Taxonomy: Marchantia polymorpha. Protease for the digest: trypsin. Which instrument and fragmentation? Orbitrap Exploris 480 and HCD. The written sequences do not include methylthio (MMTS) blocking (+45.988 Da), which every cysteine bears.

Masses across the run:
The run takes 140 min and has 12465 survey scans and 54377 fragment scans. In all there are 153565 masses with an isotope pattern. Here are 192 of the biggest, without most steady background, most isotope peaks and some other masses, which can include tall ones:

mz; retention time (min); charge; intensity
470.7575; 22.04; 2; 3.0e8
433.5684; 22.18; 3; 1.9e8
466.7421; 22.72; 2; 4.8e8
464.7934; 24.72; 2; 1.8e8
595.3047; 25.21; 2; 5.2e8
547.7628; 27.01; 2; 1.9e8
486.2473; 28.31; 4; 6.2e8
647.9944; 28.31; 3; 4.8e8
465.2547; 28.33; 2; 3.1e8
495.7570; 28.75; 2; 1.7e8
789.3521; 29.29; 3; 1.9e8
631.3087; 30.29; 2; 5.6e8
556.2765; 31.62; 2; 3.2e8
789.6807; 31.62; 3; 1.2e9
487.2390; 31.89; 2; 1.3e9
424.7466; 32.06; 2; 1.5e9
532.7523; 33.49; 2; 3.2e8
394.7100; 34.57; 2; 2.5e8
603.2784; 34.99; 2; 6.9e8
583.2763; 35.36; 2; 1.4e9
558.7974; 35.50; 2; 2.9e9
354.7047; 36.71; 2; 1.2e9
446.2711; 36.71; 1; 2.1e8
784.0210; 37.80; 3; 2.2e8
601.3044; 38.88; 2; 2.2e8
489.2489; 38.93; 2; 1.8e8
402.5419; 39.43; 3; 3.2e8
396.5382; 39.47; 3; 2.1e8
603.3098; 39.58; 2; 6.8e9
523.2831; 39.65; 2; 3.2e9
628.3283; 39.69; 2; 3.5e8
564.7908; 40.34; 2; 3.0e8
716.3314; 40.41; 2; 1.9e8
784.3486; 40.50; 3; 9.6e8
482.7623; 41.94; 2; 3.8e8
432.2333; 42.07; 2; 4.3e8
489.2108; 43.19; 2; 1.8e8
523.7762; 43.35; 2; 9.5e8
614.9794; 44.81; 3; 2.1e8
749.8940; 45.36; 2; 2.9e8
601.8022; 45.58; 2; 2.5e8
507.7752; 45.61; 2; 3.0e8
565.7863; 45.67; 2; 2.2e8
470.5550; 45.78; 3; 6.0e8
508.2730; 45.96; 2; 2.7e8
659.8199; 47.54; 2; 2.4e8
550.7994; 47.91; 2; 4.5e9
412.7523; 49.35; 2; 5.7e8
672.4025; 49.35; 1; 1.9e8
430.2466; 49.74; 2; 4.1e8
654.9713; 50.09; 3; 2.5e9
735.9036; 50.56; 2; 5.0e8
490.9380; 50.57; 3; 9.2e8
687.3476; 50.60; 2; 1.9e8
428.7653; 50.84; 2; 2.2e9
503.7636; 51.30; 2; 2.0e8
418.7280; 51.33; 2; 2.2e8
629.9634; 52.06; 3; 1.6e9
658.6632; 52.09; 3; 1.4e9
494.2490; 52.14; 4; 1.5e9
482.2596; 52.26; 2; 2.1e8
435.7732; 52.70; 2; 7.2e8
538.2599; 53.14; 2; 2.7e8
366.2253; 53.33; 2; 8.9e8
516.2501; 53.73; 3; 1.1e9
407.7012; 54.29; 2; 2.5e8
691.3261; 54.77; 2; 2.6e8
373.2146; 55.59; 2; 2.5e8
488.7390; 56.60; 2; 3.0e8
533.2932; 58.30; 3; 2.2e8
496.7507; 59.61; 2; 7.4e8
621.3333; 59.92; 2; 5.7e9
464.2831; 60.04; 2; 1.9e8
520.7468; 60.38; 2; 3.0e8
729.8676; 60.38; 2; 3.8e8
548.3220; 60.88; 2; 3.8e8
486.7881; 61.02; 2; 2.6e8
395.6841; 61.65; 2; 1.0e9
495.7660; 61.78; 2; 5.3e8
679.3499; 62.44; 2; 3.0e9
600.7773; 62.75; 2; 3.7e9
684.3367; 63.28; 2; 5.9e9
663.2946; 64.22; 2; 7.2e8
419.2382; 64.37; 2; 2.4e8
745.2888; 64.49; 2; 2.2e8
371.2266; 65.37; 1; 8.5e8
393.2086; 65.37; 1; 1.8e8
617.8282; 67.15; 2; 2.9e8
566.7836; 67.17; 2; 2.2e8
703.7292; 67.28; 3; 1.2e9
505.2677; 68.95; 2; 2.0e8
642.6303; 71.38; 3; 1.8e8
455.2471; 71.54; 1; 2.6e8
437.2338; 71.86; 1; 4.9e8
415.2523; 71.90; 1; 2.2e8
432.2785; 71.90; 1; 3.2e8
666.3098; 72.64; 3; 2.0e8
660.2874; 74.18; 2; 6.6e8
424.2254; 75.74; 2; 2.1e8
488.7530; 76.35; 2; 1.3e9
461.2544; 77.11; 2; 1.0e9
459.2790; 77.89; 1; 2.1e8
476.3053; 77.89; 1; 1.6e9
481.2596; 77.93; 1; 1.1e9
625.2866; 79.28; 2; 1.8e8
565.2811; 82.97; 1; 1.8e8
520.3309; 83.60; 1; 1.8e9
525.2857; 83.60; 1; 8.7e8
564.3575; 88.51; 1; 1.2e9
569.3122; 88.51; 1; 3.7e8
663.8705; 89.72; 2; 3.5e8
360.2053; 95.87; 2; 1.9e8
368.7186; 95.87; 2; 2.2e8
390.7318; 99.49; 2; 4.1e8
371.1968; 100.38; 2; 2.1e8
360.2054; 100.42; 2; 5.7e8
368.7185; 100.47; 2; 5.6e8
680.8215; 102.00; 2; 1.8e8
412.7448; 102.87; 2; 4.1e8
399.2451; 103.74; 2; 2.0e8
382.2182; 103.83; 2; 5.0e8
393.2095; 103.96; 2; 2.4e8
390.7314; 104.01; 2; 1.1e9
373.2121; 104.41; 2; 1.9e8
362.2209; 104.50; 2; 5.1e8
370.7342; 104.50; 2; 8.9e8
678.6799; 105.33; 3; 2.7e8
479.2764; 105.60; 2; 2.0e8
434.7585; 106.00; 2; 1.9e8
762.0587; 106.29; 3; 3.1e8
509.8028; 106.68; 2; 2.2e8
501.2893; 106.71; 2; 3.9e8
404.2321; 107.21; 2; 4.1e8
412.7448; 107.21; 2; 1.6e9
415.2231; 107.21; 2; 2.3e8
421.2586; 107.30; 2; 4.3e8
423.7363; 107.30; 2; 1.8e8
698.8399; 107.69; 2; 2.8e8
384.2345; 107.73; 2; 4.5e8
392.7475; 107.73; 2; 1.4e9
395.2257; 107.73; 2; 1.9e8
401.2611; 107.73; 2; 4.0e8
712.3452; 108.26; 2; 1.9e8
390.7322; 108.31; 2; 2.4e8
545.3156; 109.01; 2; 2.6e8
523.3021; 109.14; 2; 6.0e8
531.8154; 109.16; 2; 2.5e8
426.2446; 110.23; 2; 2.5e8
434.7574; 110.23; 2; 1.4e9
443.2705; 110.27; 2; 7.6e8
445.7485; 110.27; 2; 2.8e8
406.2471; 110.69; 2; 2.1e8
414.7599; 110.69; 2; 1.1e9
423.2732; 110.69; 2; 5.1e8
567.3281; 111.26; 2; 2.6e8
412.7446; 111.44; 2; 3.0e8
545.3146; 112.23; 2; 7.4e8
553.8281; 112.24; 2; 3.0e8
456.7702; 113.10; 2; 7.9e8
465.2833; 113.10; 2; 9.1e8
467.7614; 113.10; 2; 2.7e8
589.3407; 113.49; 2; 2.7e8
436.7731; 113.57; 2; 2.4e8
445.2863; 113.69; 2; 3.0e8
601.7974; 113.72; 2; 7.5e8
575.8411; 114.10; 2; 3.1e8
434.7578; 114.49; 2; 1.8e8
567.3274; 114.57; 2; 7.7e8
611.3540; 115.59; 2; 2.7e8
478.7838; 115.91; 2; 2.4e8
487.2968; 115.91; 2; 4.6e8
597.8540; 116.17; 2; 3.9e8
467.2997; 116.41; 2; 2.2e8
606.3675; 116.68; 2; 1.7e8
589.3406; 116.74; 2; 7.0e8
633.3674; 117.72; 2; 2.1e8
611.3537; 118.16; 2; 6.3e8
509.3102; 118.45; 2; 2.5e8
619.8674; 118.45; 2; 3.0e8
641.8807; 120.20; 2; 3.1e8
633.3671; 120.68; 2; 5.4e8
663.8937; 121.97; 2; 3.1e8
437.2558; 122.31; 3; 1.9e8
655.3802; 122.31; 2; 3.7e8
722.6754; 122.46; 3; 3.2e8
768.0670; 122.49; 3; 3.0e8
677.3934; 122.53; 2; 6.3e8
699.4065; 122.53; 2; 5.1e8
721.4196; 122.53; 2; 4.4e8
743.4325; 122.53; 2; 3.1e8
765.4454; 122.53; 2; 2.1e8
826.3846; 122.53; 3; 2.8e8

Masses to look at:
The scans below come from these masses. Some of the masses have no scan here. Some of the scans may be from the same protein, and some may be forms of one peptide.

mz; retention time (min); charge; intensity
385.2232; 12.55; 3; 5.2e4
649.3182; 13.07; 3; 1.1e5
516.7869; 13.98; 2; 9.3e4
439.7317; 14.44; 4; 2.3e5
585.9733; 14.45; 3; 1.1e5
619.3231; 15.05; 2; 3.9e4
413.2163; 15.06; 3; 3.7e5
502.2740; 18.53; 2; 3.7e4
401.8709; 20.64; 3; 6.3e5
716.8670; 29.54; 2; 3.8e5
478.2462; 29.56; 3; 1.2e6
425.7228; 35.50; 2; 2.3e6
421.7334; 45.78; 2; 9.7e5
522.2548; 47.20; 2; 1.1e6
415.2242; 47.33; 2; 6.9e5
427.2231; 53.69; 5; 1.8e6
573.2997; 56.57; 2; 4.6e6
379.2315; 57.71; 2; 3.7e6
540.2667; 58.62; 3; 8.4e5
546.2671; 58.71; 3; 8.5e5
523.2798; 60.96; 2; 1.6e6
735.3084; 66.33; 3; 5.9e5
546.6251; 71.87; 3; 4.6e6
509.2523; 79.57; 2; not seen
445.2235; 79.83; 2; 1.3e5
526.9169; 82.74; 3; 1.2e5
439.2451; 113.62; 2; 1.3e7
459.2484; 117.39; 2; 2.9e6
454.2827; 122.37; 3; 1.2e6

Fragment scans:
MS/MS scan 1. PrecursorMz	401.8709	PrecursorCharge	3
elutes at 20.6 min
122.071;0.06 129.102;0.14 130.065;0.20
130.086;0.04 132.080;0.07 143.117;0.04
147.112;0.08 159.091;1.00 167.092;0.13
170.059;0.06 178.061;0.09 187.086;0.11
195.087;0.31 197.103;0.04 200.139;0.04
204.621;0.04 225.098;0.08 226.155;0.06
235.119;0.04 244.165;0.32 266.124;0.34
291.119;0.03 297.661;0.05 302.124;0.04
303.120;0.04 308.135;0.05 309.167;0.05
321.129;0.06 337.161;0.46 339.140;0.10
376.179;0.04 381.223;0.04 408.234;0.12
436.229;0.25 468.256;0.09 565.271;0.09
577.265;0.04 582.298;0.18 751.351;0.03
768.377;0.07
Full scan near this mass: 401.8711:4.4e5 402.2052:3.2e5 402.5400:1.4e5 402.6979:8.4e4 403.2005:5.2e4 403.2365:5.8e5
Explained peaks: 147.11 [y(1) +K] | 244.17 [y(2) +P] | 381.22 [y(3) +H] | 468.26 [y(4) +S] | 582.30 [y(5) +N] | 768.38 [y(6) +W] | 195.09 [b(2) +GH] | 266.12 [b(3) +A] | 337.16 [b(4) +A] | 436.23 [b(5) +V] | 129.10 [y(1)-H2O] | 130.09 [y(1)-NH3] | 226.16 [y(2)-H2O] | 565.27 [y(5)-NH3] | 751.35 [y(6)-NH3] | 376.18 [y(6)-NH3++] | 167.09 [a(2)] | 309.17 [a(4)] | 408.23 [a(5)] | 197.10 [int SH-CO] | 225.10 [int SH] | 235.12 [int HP] | 321.13 [int NSH-H2O] | 339.14 [int NSH] | 159.09 [imm(W)]
Possible sequences:
- GHAAVWNSHPK (prob. 0.99)
From: 40S ribosomal protein S29 (Mp_5g15120, A0AAF6BIK1)

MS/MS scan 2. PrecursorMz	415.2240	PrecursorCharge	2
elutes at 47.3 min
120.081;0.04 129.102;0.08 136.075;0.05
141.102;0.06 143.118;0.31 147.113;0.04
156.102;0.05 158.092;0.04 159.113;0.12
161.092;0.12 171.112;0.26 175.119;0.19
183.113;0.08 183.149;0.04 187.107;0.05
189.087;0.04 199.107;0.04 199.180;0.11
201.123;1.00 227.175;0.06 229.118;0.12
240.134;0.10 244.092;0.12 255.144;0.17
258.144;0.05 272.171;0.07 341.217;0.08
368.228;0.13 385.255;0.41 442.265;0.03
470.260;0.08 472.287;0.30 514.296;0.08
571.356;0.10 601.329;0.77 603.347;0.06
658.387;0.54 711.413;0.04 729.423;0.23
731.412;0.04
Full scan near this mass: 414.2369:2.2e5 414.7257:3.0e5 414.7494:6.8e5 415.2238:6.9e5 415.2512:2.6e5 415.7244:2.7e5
Explained peaks: 175.12 [y(1) +R] | 385.26 [y(3) +PI] | 514.30 [y(4) +E] | 601.33 [y(5) +S] | 229.12 [b(2) +DL] | 158.09 [y(1)-NH3] | 368.23 [y(3)-NH3] | 201.12 [a(2)]
Possible sequences:
- DLSEPIR (prob. 0.75)
From: Protein transport protein SEC23 (Mp_7g12190, A0AAF6BYP1), if the peptide is right

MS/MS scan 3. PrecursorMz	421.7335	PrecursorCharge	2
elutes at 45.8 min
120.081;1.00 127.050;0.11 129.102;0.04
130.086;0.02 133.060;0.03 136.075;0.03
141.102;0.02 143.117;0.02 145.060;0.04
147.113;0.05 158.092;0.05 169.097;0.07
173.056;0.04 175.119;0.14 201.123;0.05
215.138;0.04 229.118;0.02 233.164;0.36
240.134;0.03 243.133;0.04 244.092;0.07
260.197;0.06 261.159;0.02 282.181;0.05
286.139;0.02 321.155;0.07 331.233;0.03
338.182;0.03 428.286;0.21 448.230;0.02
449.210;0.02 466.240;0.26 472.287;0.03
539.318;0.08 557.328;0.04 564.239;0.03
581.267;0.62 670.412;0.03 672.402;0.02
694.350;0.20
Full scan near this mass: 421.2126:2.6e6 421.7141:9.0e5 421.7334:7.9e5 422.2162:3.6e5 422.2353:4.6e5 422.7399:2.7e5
Explained peaks: 147.11 [y(1) +K] | 260.20 [y(2) +L] | 331.23 [y(3) +A] | 428.29 [y(4) +P] | 557.33 [y(5) +E] | 670.41 [y(6) +L] | 173.06 [b(2) +GD] | 286.14 [b(3) +L] | 129.10 [y(1)-H2O] | 130.09 [y(1)-NH3] | 539.32 [y(5)-H2O] | 145.06 [a(2)]
Possible sequences:
- GDLEPALK (prob. 0.95)
From: SRP54-type proteins GTP-binding domain-containing protein (AXG93_2374s1200, A0A176WI44)

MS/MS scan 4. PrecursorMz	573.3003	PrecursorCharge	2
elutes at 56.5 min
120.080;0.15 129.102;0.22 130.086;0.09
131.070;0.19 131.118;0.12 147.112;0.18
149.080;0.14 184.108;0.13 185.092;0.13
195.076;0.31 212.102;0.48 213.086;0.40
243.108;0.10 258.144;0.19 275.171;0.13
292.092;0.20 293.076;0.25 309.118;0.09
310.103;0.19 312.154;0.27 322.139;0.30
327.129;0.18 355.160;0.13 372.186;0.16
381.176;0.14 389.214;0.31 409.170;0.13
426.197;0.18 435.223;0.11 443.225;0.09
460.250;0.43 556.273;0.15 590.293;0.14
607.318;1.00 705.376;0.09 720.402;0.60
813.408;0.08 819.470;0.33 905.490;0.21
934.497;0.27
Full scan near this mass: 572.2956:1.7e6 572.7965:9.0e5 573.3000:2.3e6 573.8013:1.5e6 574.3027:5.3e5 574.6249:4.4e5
Explained peaks: 147.11 [y(1) +K] | 275.17 [y(2) +Q] | 389.21 [y(3) +N] | 460.25 [y(4) +A] | 607.32 [y(5) +F] | 720.40 [y(6) +I] | 819.47 [y(7) +V] | 934.50 [y(8) +D] | 212.10 [b(2) +NP] | 327.13 [b(3) +D] | 426.20 [b(4) +V] | 129.10 [y(1)-H2O] | 130.09 [y(1)-NH3] | 258.14 [y(2)-NH3] | 372.19 [y(3)-NH3] | 443.23 [y(4)-NH3] | 590.29 [y(5)-NH3] | 195.08 [b(2)-NH3] | 309.12 [b(3)-H2O] | 310.10 [b(3)-NH3] | 409.17 [b(4)-NH3] | 184.11 [a(2)] | 185.09 [int PD-CO] | 213.09 [int PD] | 243.11 [int NQ] | 312.15 [int PDV] | 120.08 [imm(F)]
Possible sequences:
- NPDVIFANQK (prob. 0.99)
From: LysM domain-containing protein (AXG93_4448s1050, A0A176VD03)

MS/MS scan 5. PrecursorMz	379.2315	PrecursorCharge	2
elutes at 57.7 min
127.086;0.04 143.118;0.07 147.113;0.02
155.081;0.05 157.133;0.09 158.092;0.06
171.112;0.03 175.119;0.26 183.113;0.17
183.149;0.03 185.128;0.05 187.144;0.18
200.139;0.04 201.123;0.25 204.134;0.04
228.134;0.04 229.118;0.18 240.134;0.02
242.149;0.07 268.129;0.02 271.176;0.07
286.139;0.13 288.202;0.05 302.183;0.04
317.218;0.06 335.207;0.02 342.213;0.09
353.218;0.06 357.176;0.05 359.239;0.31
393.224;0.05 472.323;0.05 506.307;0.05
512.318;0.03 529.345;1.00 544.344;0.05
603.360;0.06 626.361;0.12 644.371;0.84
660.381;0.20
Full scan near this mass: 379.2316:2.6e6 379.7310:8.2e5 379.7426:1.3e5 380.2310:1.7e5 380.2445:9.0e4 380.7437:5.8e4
Explained peaks: 175.12 [y(1) +R] | 288.20 [y(2) +I] | 472.32 [y(4) +AL] | 529.35 [y(5) +G] | 644.37 [y(6) +D] | 229.12 [b(2) +LD] | 286.14 [b(3) +G] | 357.18 [b(4) +A] | 158.09 [y(1)-NH3] | 271.18 [y(2)-NH3] | 512.32 [y(5)-NH3] | 626.36 [y(6)-H2O] | 268.13 [b(3)-H2O] | 201.12 [a(2)] | 157.13 [int AL-CO] | 185.13 [int AL] | 242.15 [int GAL]
Possible sequences:
- LDGALIR (prob. 0.25)
- LDGALLR (prob. 0.25)
- IDGALIR (prob. 0.25)
- LDVAALR (prob. 0.20)
From: DUF7906 domain-containing protein (AXG93_745s1040, A0A176VSH4), if the peptide is right

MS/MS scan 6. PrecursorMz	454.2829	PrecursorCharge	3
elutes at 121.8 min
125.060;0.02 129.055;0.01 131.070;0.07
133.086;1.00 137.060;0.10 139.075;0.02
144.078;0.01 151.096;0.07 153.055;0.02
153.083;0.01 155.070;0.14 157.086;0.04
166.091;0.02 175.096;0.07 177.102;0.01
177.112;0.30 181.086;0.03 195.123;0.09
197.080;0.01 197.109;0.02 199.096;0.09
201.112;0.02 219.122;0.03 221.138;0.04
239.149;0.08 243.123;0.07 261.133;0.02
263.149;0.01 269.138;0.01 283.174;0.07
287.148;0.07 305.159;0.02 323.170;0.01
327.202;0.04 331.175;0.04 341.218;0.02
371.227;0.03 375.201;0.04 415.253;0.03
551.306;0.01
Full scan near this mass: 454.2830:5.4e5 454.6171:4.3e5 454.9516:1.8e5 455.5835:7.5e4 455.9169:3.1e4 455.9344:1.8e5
Explained peaks: no ion series assigned
Possible sequences: unassigned

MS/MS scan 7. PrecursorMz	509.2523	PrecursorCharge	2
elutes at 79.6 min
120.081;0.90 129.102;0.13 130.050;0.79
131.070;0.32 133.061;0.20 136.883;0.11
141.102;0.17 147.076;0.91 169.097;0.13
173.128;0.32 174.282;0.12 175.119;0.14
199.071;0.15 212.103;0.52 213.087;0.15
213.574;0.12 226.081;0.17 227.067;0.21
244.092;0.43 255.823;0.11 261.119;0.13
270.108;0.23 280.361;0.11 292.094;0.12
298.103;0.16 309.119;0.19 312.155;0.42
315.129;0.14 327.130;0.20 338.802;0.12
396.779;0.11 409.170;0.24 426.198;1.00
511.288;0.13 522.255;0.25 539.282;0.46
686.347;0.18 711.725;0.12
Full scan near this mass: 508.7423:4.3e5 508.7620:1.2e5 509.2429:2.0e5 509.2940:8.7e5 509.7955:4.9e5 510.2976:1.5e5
Relative to scan 4, this peptide measures about 128.10 Da lighter. Recurring here: that scan's b(2), b(3) and b(4). Moved by the same mass: scan 4's y(2) to 147.08 (y(1) here), y(3) to 261.12 (y(2) here).
Explained peaks: 147.08 [y(1) +Q] | 261.12 [y(2) +N] | 212.10 [b(2) +NP] | 327.13 [b(3) +D] | 426.20 [b(4) +V] | 539.28 [b(5) +I] | 686.35 [b(6) +F] | 130.05 [y(1)-NH3] | 244.09 [y(2)-NH3] | 315.13 [y(3)-NH3] | 309.12 [b(3)-H2O] | 409.17 [b(4)-NH3] | 522.26 [b(5)-NH3] | 511.29 [a(5)] | 213.09 [int PD] | 312.16 [int PDV] | 120.08 [imm(F)]
Possible sequences:
- NPDVIFANQ (prob. 0.99)
From: LysM domain-containing protein (AXG93_4448s1050, A0A176VD03)

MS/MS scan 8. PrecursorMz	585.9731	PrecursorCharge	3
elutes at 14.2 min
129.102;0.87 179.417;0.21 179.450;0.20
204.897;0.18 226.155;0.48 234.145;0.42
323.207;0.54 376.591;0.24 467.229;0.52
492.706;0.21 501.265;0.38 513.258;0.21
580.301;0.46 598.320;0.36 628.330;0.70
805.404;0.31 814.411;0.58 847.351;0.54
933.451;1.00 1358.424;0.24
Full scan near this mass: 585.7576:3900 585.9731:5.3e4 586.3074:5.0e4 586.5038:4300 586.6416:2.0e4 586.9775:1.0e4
Explained peaks: 234.15 [y(2) +SK] | 933.45 [y(8)] | 467.23 [y(8)++] | 628.33 [y(11)++ +PPK] | 814.41 [y(15)++] | 501.27 [b(5)] | 598.32 [b(6) +P] | 805.40 [b(15)++] | 129.10 [y(1)-H2O] | 580.30 [precursor-NH3+++] | 226.16 [int PK] | 323.21 [int PPK]
Possible sequences:
- KGVSEPPKPSKEEESK (prob. 0.90)
From: SRP54-type proteins GTP-binding domain-containing protein (AXG93_2374s1200, A0A176WI44)

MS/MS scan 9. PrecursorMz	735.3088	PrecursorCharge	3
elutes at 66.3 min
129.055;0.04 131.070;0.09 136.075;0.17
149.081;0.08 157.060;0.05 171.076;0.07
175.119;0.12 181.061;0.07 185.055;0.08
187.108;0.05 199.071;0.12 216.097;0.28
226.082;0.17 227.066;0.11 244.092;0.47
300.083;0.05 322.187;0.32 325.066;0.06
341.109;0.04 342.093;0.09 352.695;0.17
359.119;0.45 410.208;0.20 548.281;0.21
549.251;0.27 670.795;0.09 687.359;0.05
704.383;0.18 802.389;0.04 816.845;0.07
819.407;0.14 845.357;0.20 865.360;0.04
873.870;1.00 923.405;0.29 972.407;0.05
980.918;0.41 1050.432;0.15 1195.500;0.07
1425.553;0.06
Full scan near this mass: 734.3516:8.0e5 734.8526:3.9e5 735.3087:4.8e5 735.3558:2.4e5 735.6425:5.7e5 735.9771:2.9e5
Explained peaks: 175.12 [y(1) +R] | 322.19 [y(2) +F] | 548.28 [y(4) +PE] | 704.38 [y(5) +R] | 352.70 [y(5)++] | 819.41 [y(6) +D] | 410.21 [y(6)++] | 549.25 [y(8)++ +YD] | 670.80 [y(10)++ +QD] | 816.85 [y(12)++ +YE] | 845.36 [y(13)++ +G] | 873.87 [y(14)++ +G] | 923.41 [y(15)++ +V] | 980.92 [y(16)++ +D] | 244.09 [b(2) +NE] | 359.12 [b(3) +D] | 687.36 [y(5)-NH3] | 802.39 [y(6)-NH3] | 1195.50 [y(9)-NH3] | 865.36 [y(14)-NH3++] | 972.41 [y(16)-NH3++] | 226.08 [b(2)-H2O] | 227.07 [b(2)-NH3] | 341.11 [b(3)-H2O] | 342.09 [b(3)-NH3] | 216.10 [a(2)] | 136.08 [imm(Y)]
Possible sequences:
- NEDVGGYEQDYDDRPEFR (prob. 0.99)
From: Eukaryotic translation initiation factor 3 subunit L (AXG93_246s1010, A0A176WAH9)

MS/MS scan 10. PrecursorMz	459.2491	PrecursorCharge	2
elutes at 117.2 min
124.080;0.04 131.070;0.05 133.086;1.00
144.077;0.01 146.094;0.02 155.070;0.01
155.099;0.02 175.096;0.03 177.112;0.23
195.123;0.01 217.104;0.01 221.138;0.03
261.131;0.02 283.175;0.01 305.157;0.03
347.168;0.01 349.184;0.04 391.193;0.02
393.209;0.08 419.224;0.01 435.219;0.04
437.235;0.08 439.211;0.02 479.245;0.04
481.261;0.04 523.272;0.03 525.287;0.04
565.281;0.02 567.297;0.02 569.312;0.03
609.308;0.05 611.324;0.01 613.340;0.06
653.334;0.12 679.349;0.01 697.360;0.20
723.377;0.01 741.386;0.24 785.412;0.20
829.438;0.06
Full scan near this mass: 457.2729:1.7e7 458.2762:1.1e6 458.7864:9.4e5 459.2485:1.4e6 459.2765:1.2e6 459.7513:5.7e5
Explained peaks: no ion series assigned
Possible sequences: unknown

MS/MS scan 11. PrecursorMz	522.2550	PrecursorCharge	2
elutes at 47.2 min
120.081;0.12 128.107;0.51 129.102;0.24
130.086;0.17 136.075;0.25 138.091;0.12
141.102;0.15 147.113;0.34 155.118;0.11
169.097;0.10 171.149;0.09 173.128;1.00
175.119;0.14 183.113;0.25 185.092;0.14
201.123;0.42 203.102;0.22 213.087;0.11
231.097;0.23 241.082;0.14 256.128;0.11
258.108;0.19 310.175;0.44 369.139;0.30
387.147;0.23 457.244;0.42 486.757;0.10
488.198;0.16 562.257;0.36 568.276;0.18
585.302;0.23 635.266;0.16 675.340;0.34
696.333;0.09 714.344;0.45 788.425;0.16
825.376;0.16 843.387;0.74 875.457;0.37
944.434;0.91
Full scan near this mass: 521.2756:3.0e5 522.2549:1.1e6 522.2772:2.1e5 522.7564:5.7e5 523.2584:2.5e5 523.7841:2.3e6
Explained peaks: 147.11 [y(1) +K] | 310.18 [y(2) +Y] | 457.24 [y(3) +F] | 585.30 [y(4) +Q] | 714.34 [y(5) +E] | 843.39 [y(6) +E] | 944.43 [y(7) +T] | 201.12 [b(2) +VT] | 129.10 [y(1)-H2O] | 130.09 [y(1)-NH3] | 568.28 [y(4)-NH3] | 696.33 [y(5)-H2O] | 825.38 [y(6)-H2O] | 183.11 [b(2)-H2O] | 173.13 [a(2)] | 203.10 [int TE-CO] | 213.09 [int TE-H2O] | 231.10 [int TE] | 258.11 [int EQ] | 369.14 [int EEQ-H2O] | 387.15 [int EEQ] | 488.20 [int TEEQ] | 120.08 [imm(F)] | 136.08 [imm(Y)]
Possible sequences:
- VTEEQFYK (prob. 0.99)
From: Uncharacterized protein (AXG93_412s1210, A0A176VPJ4)

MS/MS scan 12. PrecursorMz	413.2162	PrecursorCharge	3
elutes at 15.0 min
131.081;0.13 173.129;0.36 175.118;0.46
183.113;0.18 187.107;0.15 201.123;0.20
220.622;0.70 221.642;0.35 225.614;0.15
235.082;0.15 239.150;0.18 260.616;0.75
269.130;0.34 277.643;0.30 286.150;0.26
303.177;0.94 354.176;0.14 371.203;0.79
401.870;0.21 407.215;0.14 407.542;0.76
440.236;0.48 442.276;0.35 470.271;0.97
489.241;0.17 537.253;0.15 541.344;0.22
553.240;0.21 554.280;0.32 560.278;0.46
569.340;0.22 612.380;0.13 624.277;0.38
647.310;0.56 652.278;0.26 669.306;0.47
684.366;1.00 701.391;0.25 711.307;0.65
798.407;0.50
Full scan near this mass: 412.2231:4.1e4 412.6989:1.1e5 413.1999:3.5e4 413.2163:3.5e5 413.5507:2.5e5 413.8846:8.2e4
Explained peaks: 175.12 [y(1) +R] | 303.18 [y(2) +Q] | 440.24 [y(3) +H] | 220.62 [y(3)++] | 554.28 [y(4) +N] | 277.64 [y(4)++] | 669.31 [y(5) +D] | 371.20 [b(3) +VRD] | 470.27 [b(4) +V] | 569.34 [b(5) +V] | 684.37 [b(6) +D] | 798.41 [b(7) +N] | 286.15 [y(2)-NH3] | 537.25 [y(4)-NH3] | 269.13 [y(4)-NH3++] | 652.28 [y(5)-NH3] | 239.15 [b(2)-NH3] | 354.18 [b(3)-NH3] | 442.28 [a(4)] | 541.34 [a(5)] | 407.22 [precursor-H2O+++] | 407.54 [precursor-NH3+++]
Possible sequences:
- VRDVVDNHQR (prob. 0.99)
From: Magnesium transporter CorA-like family protein (MARPO_0130s0010, A0A2R6W870)

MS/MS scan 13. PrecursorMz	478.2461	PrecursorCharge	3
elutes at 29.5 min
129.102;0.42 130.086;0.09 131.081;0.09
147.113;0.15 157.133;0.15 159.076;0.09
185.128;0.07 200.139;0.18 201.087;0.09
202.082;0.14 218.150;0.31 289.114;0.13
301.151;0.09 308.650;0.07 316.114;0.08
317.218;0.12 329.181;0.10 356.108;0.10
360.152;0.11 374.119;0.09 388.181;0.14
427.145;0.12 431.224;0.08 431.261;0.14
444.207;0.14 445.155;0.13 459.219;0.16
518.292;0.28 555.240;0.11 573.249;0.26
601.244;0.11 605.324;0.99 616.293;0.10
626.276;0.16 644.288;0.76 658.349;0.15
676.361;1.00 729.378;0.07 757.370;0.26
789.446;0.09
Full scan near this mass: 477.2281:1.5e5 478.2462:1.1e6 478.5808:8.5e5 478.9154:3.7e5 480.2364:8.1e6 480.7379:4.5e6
Explained peaks: 147.11 [y(1) +K] | 218.15 [y(2) +A] | 317.22 [y(3) +V] | 431.26 [y(4) +N] | 518.29 [y(5) +S] | 605.32 [y(6) +S] | 676.36 [y(7) +A] | 789.45 [y(8) +L] | 200.14 [b(2) +AK] | 329.18 [b(3) +E] | 444.21 [b(4) +D] | 573.25 [b(5) +E] | 644.29 [b(6) +A] | 757.37 [b(7) +L] | 129.10 [y(1)-H2O] | 130.09 [y(1)-NH3] | 658.35 [y(7)-H2O] | 555.24 [b(5)-H2O] | 626.28 [b(6)-H2O] | 616.29 [a(6)] | 729.38 [a(7)] | 131.08 [int AS-CO] | 157.13 [int AL-CO] | 159.08 [int AS] | 185.13 [int AL] | 201.09 [int EA] | 202.08 [int SN] | 289.11 [int SSN] | 301.15 [int SNV] | 316.11 [int DEA] | 356.11 [int EDE-H2O] | 360.15 [int ASSN] | 374.12 [int EDE] | 388.18 [int SSNV] | 445.16 [int EDEA]
Possible sequences:
- AKEDEALASSNVAK (prob. 0.99)
From: Uncharacterized protein (AXG93_1865s1270, A0A176WGR3)

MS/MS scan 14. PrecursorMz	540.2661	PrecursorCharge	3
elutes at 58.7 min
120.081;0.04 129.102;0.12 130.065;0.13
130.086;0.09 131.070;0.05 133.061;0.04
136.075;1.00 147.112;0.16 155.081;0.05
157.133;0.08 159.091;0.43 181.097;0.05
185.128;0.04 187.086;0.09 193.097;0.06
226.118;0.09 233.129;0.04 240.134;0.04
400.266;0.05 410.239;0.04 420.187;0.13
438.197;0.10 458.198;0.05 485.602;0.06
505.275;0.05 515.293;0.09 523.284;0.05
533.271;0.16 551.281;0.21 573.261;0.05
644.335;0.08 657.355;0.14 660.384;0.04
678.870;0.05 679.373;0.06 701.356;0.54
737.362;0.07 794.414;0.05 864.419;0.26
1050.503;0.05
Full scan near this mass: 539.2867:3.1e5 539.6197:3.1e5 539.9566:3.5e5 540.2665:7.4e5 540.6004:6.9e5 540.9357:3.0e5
Explained peaks: 147.11 [y(1) +K] | 400.27 [y(3) +RP] | 515.29 [y(4) +D] | 644.34 [y(5) +E] | 701.36 [y(6) +G] | 864.42 [y(7) +Y] | 1050.50 [y(8) +W] | 129.10 [y(1)-H2O] | 130.09 [y(1)-NH3] | 438.20 [b(5)-H2O] | 551.28 [b(6)-H2O] | 737.36 [b(7)-H2O] | 181.10 [int PT(-h2o)] | 458.20 [int GEDR] | 136.08 [imm(Y)] | 159.09 [imm(W)]
Possible sequences:
- STPT(-h2o)SIWYGEDRPK (prob. 0.25)
- ST(-h2o)PTSIWYGEDRPK (prob. 0.25)
- S(-h2o)TPTSIWYGEDRPK (prob. 0.20)
- STPTS(-h2o)IWYGEDRPK (prob. 0.20)
The doubt is over which residue is modified.
From: a variant or close relative of Chlorophyll a-b binding protein, chloroplastic (AXG93_3698s1160, A0A176VXF1)

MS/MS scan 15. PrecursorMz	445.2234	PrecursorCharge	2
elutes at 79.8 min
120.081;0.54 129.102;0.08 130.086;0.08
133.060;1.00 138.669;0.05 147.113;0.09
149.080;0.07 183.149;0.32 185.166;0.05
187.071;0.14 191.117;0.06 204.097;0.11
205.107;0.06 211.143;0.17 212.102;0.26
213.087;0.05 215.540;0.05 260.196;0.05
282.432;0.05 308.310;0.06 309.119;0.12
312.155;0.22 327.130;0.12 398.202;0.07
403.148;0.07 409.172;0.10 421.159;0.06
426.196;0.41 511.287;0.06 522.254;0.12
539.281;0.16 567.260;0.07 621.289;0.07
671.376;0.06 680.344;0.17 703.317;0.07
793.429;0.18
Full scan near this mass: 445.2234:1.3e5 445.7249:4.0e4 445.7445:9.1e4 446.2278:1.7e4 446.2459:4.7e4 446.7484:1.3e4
Against scan 7, this peptide measures about 128.06 Da lighter. Shared peaks include that scan's b(2), b(3), b(4) and b(5). Shifted by that mass: scan 7's y(2) to 133.06 (y(1) here).
Explained peaks: 133.06 [y(1) +N] | 204.10 [y(2) +A] | 212.10 [b(2) +NP] | 327.13 [b(3) +D] | 426.20 [b(4) +V] | 539.28 [b(5) +I] | 187.07 [y(2)-NH3] | 309.12 [b(3)-H2O] | 409.17 [b(4)-NH3] | 522.25 [b(5)-NH3] | 398.20 [a(4)] | 511.29 [a(5)] | 213.09 [int PD] | 312.16 [int PDV] | 120.08 [imm(F)]
Possible sequences:
- NPDVIFAN (prob. 0.99)
From: LysM domain-containing protein (AXG93_4448s1050, A0A176VD03)

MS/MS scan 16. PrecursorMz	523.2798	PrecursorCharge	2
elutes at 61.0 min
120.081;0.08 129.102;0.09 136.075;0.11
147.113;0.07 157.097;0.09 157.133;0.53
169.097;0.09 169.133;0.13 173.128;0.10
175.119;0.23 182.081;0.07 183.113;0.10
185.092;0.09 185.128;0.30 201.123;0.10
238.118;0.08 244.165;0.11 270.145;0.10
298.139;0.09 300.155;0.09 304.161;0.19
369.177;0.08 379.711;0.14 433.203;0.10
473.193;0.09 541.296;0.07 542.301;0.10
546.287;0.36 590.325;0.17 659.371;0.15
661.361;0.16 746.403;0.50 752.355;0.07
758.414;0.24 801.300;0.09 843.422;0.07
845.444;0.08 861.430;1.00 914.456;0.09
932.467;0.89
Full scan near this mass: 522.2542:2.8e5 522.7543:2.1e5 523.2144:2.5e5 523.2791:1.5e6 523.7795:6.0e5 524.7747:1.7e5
Explained peaks: 175.12 [y(1) +R] | 304.16 [y(2) +E] | 433.20 [y(3) +E] | 546.29 [y(4) +L] | 659.37 [y(5) +I] | 746.40 [y(6) +S] | 861.43 [y(7) +D] | 932.47 [y(8) +A] | 185.13 [b(2) +IA] | 300.16 [b(3) +D] | 843.42 [y(7)-H2O] | 914.46 [y(8)-H2O] | 369.18 [b(4)-H2O] | 157.13 [a(2)] | 173.13 [int SI-CO] | 183.11 [int SI-H2O] | 201.12 [int SI]
Possible sequences:
- IADSILEER (prob. 0.99)
From: adenylate kinase (AXG93_154s1900, A0A176VLT9)

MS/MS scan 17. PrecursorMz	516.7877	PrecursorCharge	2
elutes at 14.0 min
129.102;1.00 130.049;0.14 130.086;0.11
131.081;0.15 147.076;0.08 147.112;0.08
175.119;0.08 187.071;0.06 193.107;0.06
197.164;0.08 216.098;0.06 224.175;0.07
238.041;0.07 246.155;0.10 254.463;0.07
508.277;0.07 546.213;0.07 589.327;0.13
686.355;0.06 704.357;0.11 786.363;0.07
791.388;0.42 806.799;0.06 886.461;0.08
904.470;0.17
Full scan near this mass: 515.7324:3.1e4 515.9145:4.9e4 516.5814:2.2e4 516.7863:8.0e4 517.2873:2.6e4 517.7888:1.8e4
Explained peaks: 147.11 [y(1) +K] | 589.33 [y(5)] | 704.36 [y(6) +D] | 791.39 [y(7) +S] | 904.47 [y(8) +L] | 886.46 [b(8)] | 129.10 [y(1)-H2O] | 130.09 [y(1)-NH3] | 224.18 [b(2)-H2O] | 508.28 [precursor-NH3++]
Possible sequences:
- KLSDQSQVK (prob. 0.99)
From: SRP54-type proteins GTP-binding domain-containing protein (AXG93_2374s1200, A0A176WI44)

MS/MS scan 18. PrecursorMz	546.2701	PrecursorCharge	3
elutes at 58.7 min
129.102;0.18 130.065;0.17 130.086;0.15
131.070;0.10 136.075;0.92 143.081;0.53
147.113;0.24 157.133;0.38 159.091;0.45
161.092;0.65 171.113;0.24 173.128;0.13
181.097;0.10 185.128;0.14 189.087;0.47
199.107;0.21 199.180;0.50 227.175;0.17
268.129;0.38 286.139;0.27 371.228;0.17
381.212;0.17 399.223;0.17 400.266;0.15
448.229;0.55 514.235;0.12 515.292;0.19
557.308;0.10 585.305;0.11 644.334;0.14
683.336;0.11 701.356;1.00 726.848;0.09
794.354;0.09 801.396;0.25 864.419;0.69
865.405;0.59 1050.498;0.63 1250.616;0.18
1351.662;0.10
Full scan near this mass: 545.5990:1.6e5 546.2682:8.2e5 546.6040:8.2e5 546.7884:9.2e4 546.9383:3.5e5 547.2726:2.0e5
Explained peaks: 147.11 [y(1) +K] | 400.27 [y(3) +RP] | 515.29 [y(4) +D] | 644.33 [y(5) +E] | 701.36 [y(6) +G] | 864.42 [y(7) +Y] | 1050.50 [y(8) +W] | 1250.62 [y(10) +SI] | 1351.66 [y(11) +T] | 189.09 [b(2) +ST] | 286.14 [b(3) +P] | 129.10 [y(1)-H2O] | 130.09 [y(1)-NH3] | 268.13 [b(3)-H2O] | 161.09 [a(2)] | 171.11 [int TP-CO] | 181.10 [int TP-H2O] | 199.11 [int TP] | 399.22 [int PTSI] | 585.31 [int PTSIW] | 136.08 [imm(Y)] | 159.09 [imm(W)]
Possible sequences:
- STPTSIWYGEDRPK (prob. 0.99)
From: a variant or close relative of Chlorophyll a-b binding protein, chloroplastic (AXG93_3698s1160, A0A176VXF1)

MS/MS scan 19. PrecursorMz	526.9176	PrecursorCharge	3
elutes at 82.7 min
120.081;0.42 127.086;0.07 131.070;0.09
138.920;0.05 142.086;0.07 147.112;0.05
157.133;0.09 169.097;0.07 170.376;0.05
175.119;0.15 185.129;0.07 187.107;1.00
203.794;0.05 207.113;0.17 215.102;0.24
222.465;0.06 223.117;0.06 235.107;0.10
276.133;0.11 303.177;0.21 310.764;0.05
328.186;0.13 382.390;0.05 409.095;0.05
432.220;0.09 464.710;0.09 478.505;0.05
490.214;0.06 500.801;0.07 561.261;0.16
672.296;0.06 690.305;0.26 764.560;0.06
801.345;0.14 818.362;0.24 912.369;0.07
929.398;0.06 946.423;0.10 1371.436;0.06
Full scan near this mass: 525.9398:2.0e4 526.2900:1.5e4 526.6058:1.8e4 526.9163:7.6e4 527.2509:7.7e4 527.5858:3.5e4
Explained peaks: 175.12 [y(1) +R] | 303.18 [y(2) +Q] | 432.22 [y(3) +E] | 561.26 [y(4) +E] | 690.31 [y(5) +E] | 818.36 [y(6) +Q] | 946.42 [y(7) +Q] | 215.10 [b(2) +DV] | 328.19 [b(3) +L] | 672.30 [y(5)-H2O] | 929.40 [y(7)-NH3] | 464.71 [y(7)-H2O++] | 187.11 [a(2)] | 157.13 [int LA-CO] | 185.13 [int LA] | 207.11 [int SF-CO] | 235.11 [int SF] | 276.13 [int FQ] | 120.08 [imm(F)]
Possible sequences:
- DVLASFQQEEEQR (prob. 0.99)
From: 26S proteasome non-ATPase regulatory subunit 4 homolog (Mp_5g18070, A0AAF6BJK2)

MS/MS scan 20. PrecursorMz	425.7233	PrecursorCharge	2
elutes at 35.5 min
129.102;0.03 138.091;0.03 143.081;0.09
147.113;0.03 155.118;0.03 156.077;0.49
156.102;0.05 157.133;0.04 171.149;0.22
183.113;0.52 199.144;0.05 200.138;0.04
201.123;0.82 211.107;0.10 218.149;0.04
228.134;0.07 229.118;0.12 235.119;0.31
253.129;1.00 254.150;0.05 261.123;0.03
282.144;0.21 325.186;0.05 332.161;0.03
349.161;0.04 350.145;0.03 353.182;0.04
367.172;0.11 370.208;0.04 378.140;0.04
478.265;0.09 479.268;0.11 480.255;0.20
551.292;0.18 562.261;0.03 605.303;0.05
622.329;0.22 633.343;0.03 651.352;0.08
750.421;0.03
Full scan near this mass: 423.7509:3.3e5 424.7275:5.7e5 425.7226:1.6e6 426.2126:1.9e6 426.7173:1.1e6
Explained peaks: 156.08 [y(1) +H] | 253.13 [y(2) +P] | 367.17 [y(3) +N] | 480.26 [y(4) +L] | 551.29 [y(5) +A] | 622.33 [y(6) +A] | 229.12 [b(2) +EV] | 235.12 [y(2)-H2O] | 349.16 [y(3)-H2O] | 350.15 [y(3)-NH3] | 605.30 [y(6)-NH3] | 211.11 [b(2)-H2O] | 282.14 [b(3)-H2O] | 353.18 [b(4)-H2O] | 201.12 [a(2)] | 143.08 [int AA] | 200.14 [int LN-CO] | 228.13 [int LN] | 325.19 [int LNP] | 370.21 [int AALN]
Possible sequences:
- EVAALNPH (prob. 0.99)
From: LysM domain-containing protein (AXG93_4448s1050, A0A176VD03)

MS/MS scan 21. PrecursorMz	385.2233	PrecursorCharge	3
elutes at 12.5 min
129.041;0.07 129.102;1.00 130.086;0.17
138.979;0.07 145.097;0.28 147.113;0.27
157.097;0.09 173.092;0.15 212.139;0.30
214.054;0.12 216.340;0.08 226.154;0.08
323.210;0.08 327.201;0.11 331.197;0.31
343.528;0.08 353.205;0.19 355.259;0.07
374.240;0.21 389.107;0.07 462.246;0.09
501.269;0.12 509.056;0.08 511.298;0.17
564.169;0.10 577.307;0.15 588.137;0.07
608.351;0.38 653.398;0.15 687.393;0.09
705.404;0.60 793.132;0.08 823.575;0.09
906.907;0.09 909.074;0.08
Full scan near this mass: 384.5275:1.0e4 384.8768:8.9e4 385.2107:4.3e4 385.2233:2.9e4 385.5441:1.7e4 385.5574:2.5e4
Relative to scan 8, this peptide measures about 602.25 Da lighter. The peaks in common include that scan's b(5). Shifted by that mass, divided by the ion's charge: that scan's y(8) to 331.20 (y(3) here), y(11)++ to 327.20 (y(6)++ here).
Explained peaks: 147.11 [y(1) +K] | 331.20 [y(3) +PS] | 653.40 [y(6) +PPK] | 327.20 [y(6)++] | 501.27 [b(5)] | 129.10 [y(1)-H2O] | 130.09 [y(1)-NH3] | 157.10 [y(3)-H2O++]
Possible sequences:
- KGVSEPPKPSK (prob. 0.70)
From: SRP54-type proteins GTP-binding domain-containing protein (AXG93_2374s1200, A0A176WI44), if the peptide is right

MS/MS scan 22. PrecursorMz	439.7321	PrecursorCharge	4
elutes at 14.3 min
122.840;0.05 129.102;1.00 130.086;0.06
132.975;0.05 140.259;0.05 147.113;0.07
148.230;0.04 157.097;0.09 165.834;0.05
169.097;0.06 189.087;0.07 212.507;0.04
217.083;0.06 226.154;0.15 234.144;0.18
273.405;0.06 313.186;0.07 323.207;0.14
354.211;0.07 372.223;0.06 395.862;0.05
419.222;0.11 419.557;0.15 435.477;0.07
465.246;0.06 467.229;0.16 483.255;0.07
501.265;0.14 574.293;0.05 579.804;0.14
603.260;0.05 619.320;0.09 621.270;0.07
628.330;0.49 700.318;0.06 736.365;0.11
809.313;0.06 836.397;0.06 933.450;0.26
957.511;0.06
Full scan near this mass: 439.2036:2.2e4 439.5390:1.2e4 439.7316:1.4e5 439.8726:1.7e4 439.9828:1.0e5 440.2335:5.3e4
The same neutral mass as scan 8, at another charge and at about the same time. The peaks in common include that scan's b(5), y(2), y(8), y(8)++ and y(11)++.
Explained peaks: 147.11 [y(1) +K] | 234.14 [y(2) +S] | 621.27 [y(5) +EEE] | 836.40 [y(7) +SK] | 933.45 [y(8) +P] | 467.23 [y(8)++] | 579.80 [y(10)++ +PK] | 628.33 [y(11)++ +P] | 419.22 [y(11)+++] | 736.37 [y(13)++ +SE] | 372.22 [b(4)] | 501.27 [b(5) +E] | 465.25 [b(13)+++] | 129.10 [y(1)-H2O] | 130.09 [y(1)-NH3] | 603.26 [y(5)-H2O] | 619.32 [y(11)-H2O++] | 169.10 [b(2)-NH3] | 354.21 [b(4)-H2O] | 483.26 [b(5)-H2O] | 435.48 [precursor-NH3++++] | 157.10 [int GV] | 189.09 [int SE-CO] | 217.08 [int SE] | 226.15 [int PK] | 313.19 [int KPS] | 323.21 [int PPK] | 700.32 [int PSKEEE] | 419.56 [y(11)+++ isotope]
Possible sequences:
- KGVSEPPKPSKEEESK (prob. 0.99)
From: SRP54-type proteins GTP-binding domain-containing protein (AXG93_2374s1200, A0A176WI44)

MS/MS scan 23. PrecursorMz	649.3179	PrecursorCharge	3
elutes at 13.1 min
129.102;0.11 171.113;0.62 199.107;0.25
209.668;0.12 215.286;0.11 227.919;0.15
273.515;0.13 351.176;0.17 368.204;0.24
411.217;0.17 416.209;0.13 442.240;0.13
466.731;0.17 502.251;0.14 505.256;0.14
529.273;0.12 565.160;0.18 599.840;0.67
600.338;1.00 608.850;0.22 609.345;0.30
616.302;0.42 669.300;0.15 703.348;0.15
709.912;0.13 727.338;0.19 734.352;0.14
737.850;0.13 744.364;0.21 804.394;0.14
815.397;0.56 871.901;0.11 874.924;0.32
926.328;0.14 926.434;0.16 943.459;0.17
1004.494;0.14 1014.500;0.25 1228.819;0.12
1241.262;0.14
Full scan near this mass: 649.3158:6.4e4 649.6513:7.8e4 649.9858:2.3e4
Explained peaks: 442.24 [y(4)] | 529.27 [y(5) +S] | 616.30 [y(6) +S] | 744.36 [y(7) +Q] | 815.40 [y(8) +A] | 943.46 [y(9) +Q] | 1014.50 [y(10) +A] | 199.11 [b(2) +TP] | 703.35 [b(7)] | 804.39 [b(8) +T] | 466.73 [b(9)++ +Q] | 502.25 [b(10)++ +A] | 129.10 [y(1)-H2O] | 727.34 [y(7)-NH3] | 926.43 [y(9)-NH3] | 171.11 [a(2)]
Possible sequences:
- TPPAHAQTQAQAQSSSHAK (prob. 0.99)
From: RNA uridylyltransferase (AXG93_1633s1070, A0A176VSR3)

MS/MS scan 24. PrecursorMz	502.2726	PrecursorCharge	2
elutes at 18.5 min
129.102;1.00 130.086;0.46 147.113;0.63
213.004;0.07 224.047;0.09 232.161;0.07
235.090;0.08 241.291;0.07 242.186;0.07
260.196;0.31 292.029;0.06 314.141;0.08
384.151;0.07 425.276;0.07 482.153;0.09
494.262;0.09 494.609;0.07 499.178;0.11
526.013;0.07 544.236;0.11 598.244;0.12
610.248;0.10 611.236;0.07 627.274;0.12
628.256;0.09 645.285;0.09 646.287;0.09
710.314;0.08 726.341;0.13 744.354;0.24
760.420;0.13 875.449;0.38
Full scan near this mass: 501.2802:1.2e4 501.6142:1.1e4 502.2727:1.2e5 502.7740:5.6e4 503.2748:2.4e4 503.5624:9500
Explained peaks: 147.11 [y(1) +K] | 260.20 [y(2) +L] | 760.42 [y(7)] | 875.45 [y(8) +D] | 544.24 [b(5)] | 645.29 [b(6) +T] | 744.35 [b(7) +V] | 129.10 [y(1)-H2O] | 130.09 [y(1)-NH3] | 242.19 [y(2)-H2O] | 627.27 [b(6)-H2O] | 628.26 [b(6)-NH3] | 314.14 [b(6)-H2O++] | 726.34 [b(7)-H2O]
Possible sequences:
- KDDNATVLK (prob. 0.99)
From: adenylate kinase (AXG93_154s1900, A0A176VLT9)

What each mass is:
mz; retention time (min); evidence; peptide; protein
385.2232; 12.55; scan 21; KGVSEPPKPSK (uncertain); SRP54-type proteins GTP-binding domain-containing protein (A0A176WI44), if the peptide is right
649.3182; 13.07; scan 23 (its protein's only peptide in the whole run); TPPAHAQTQAQAQSSSHAK; RNA uridylyltransferase (A0A176VSR3) (rests on one peptide)
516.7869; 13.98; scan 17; KLSDQSQVK; SRP54-type proteins GTP-binding domain-containing protein (A0A176WI44)
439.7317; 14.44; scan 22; KGVSEPPKPSKEEESK; SRP54-type proteins GTP-binding domain-containing protein (A0A176WI44)
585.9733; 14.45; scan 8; KGVSEPPKPSKEEESK; SRP54-type proteins GTP-binding domain-containing protein (A0A176WI44)
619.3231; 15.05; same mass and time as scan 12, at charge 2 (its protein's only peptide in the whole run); VRDVVDNHQR; Magnesium transporter CorA-like family protein (A0A2R6W870) (rests on one peptide)
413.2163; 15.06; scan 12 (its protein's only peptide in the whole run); VRDVVDNHQR; Magnesium transporter CorA-like family protein (A0A2R6W870) (rests on one peptide)
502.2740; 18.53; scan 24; KDDNATVLK; adenylate kinase (A0A176VLT9)
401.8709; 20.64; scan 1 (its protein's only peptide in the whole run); GHAAVWNSHPK; 40S ribosomal protein S29 (A0AAF6BIK1) (rests on one peptide)
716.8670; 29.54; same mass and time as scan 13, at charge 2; AKEDEALASSNVAK; Uncharacterized protein (A0A176WGR3)
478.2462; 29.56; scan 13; AKEDEALASSNVAK; Uncharacterized protein (A0A176WGR3)
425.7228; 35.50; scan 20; EVAALNPH; LysM domain-containing protein (A0A176VD03)
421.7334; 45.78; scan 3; GDLEPALK; SRP54-type proteins GTP-binding domain-containing protein (A0A176WI44)
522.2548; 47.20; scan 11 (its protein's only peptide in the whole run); VTEEQFYK; Uncharacterized protein (A0A176VPJ4) (rests on one peptide)
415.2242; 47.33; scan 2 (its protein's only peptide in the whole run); DLSEPIR (uncertain); Protein transport protein SEC23 (A0AAF6BYP1), if the peptide is right (rests on one peptide)
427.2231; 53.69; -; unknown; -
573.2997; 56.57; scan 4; NPDVIFANQK; LysM domain-containing protein (A0A176VD03)
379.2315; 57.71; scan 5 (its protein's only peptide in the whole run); LDGALIR (only a guess); DUF7906 domain-containing protein (A0A176VSH4), if the peptide is right (rests on one peptide)
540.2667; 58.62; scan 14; STPT(-h2o)SIWYGEDRPK (site uncertain); a variant or close relative of Chlorophyll a-b binding protein, chloroplastic (A0A176VXF1)
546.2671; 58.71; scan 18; STPTSIWYGEDRPK; a variant or close relative of Chlorophyll a-b binding protein, chloroplastic (A0A176VXF1)
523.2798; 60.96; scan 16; IADSILEER; adenylate kinase (A0A176VLT9)
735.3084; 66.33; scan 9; NEDVGGYEQDYDDRPEFR; Eukaryotic translation initiation factor 3 subunit L (A0A176WAH9)
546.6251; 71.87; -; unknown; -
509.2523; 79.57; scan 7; NPDVIFANQ; LysM domain-containing protein (A0A176VD03)
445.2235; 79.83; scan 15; NPDVIFAN; LysM domain-containing protein (A0A176VD03)
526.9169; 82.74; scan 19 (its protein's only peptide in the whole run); DVLASFQQEEEQR; 26S proteasome non-ATPase regulatory subunit 4 homolog (A0AAF6BJK2) (rests on one peptide)
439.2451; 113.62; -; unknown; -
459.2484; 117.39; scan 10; unknown; -
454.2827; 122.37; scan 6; unknown; -

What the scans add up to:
- Scans 3, 8, 17 and 22: 3 peptides of SRP54-type proteins GTP-binding domain-containing protein (AXG93_2374s1200, A0A176WI44). These scans cover residues 148-156, 250-265 and 353-360 of its 641 residues. Scan 21 may belong here too.
- Scans 4, 7, 15 and 20: 4 peptides of LysM domain-containing protein (AXG93_4448s1050, A0A176VD03). These scans cover residues 1737-1744 and 1747-1756 of its 1783 residues.
- Scans 16 and 24: 2 peptides of adenylate kinase (AXG93_154s1900, A0A176VLT9). These scans cover residues 144-152 and 190-198 of its 262 residues.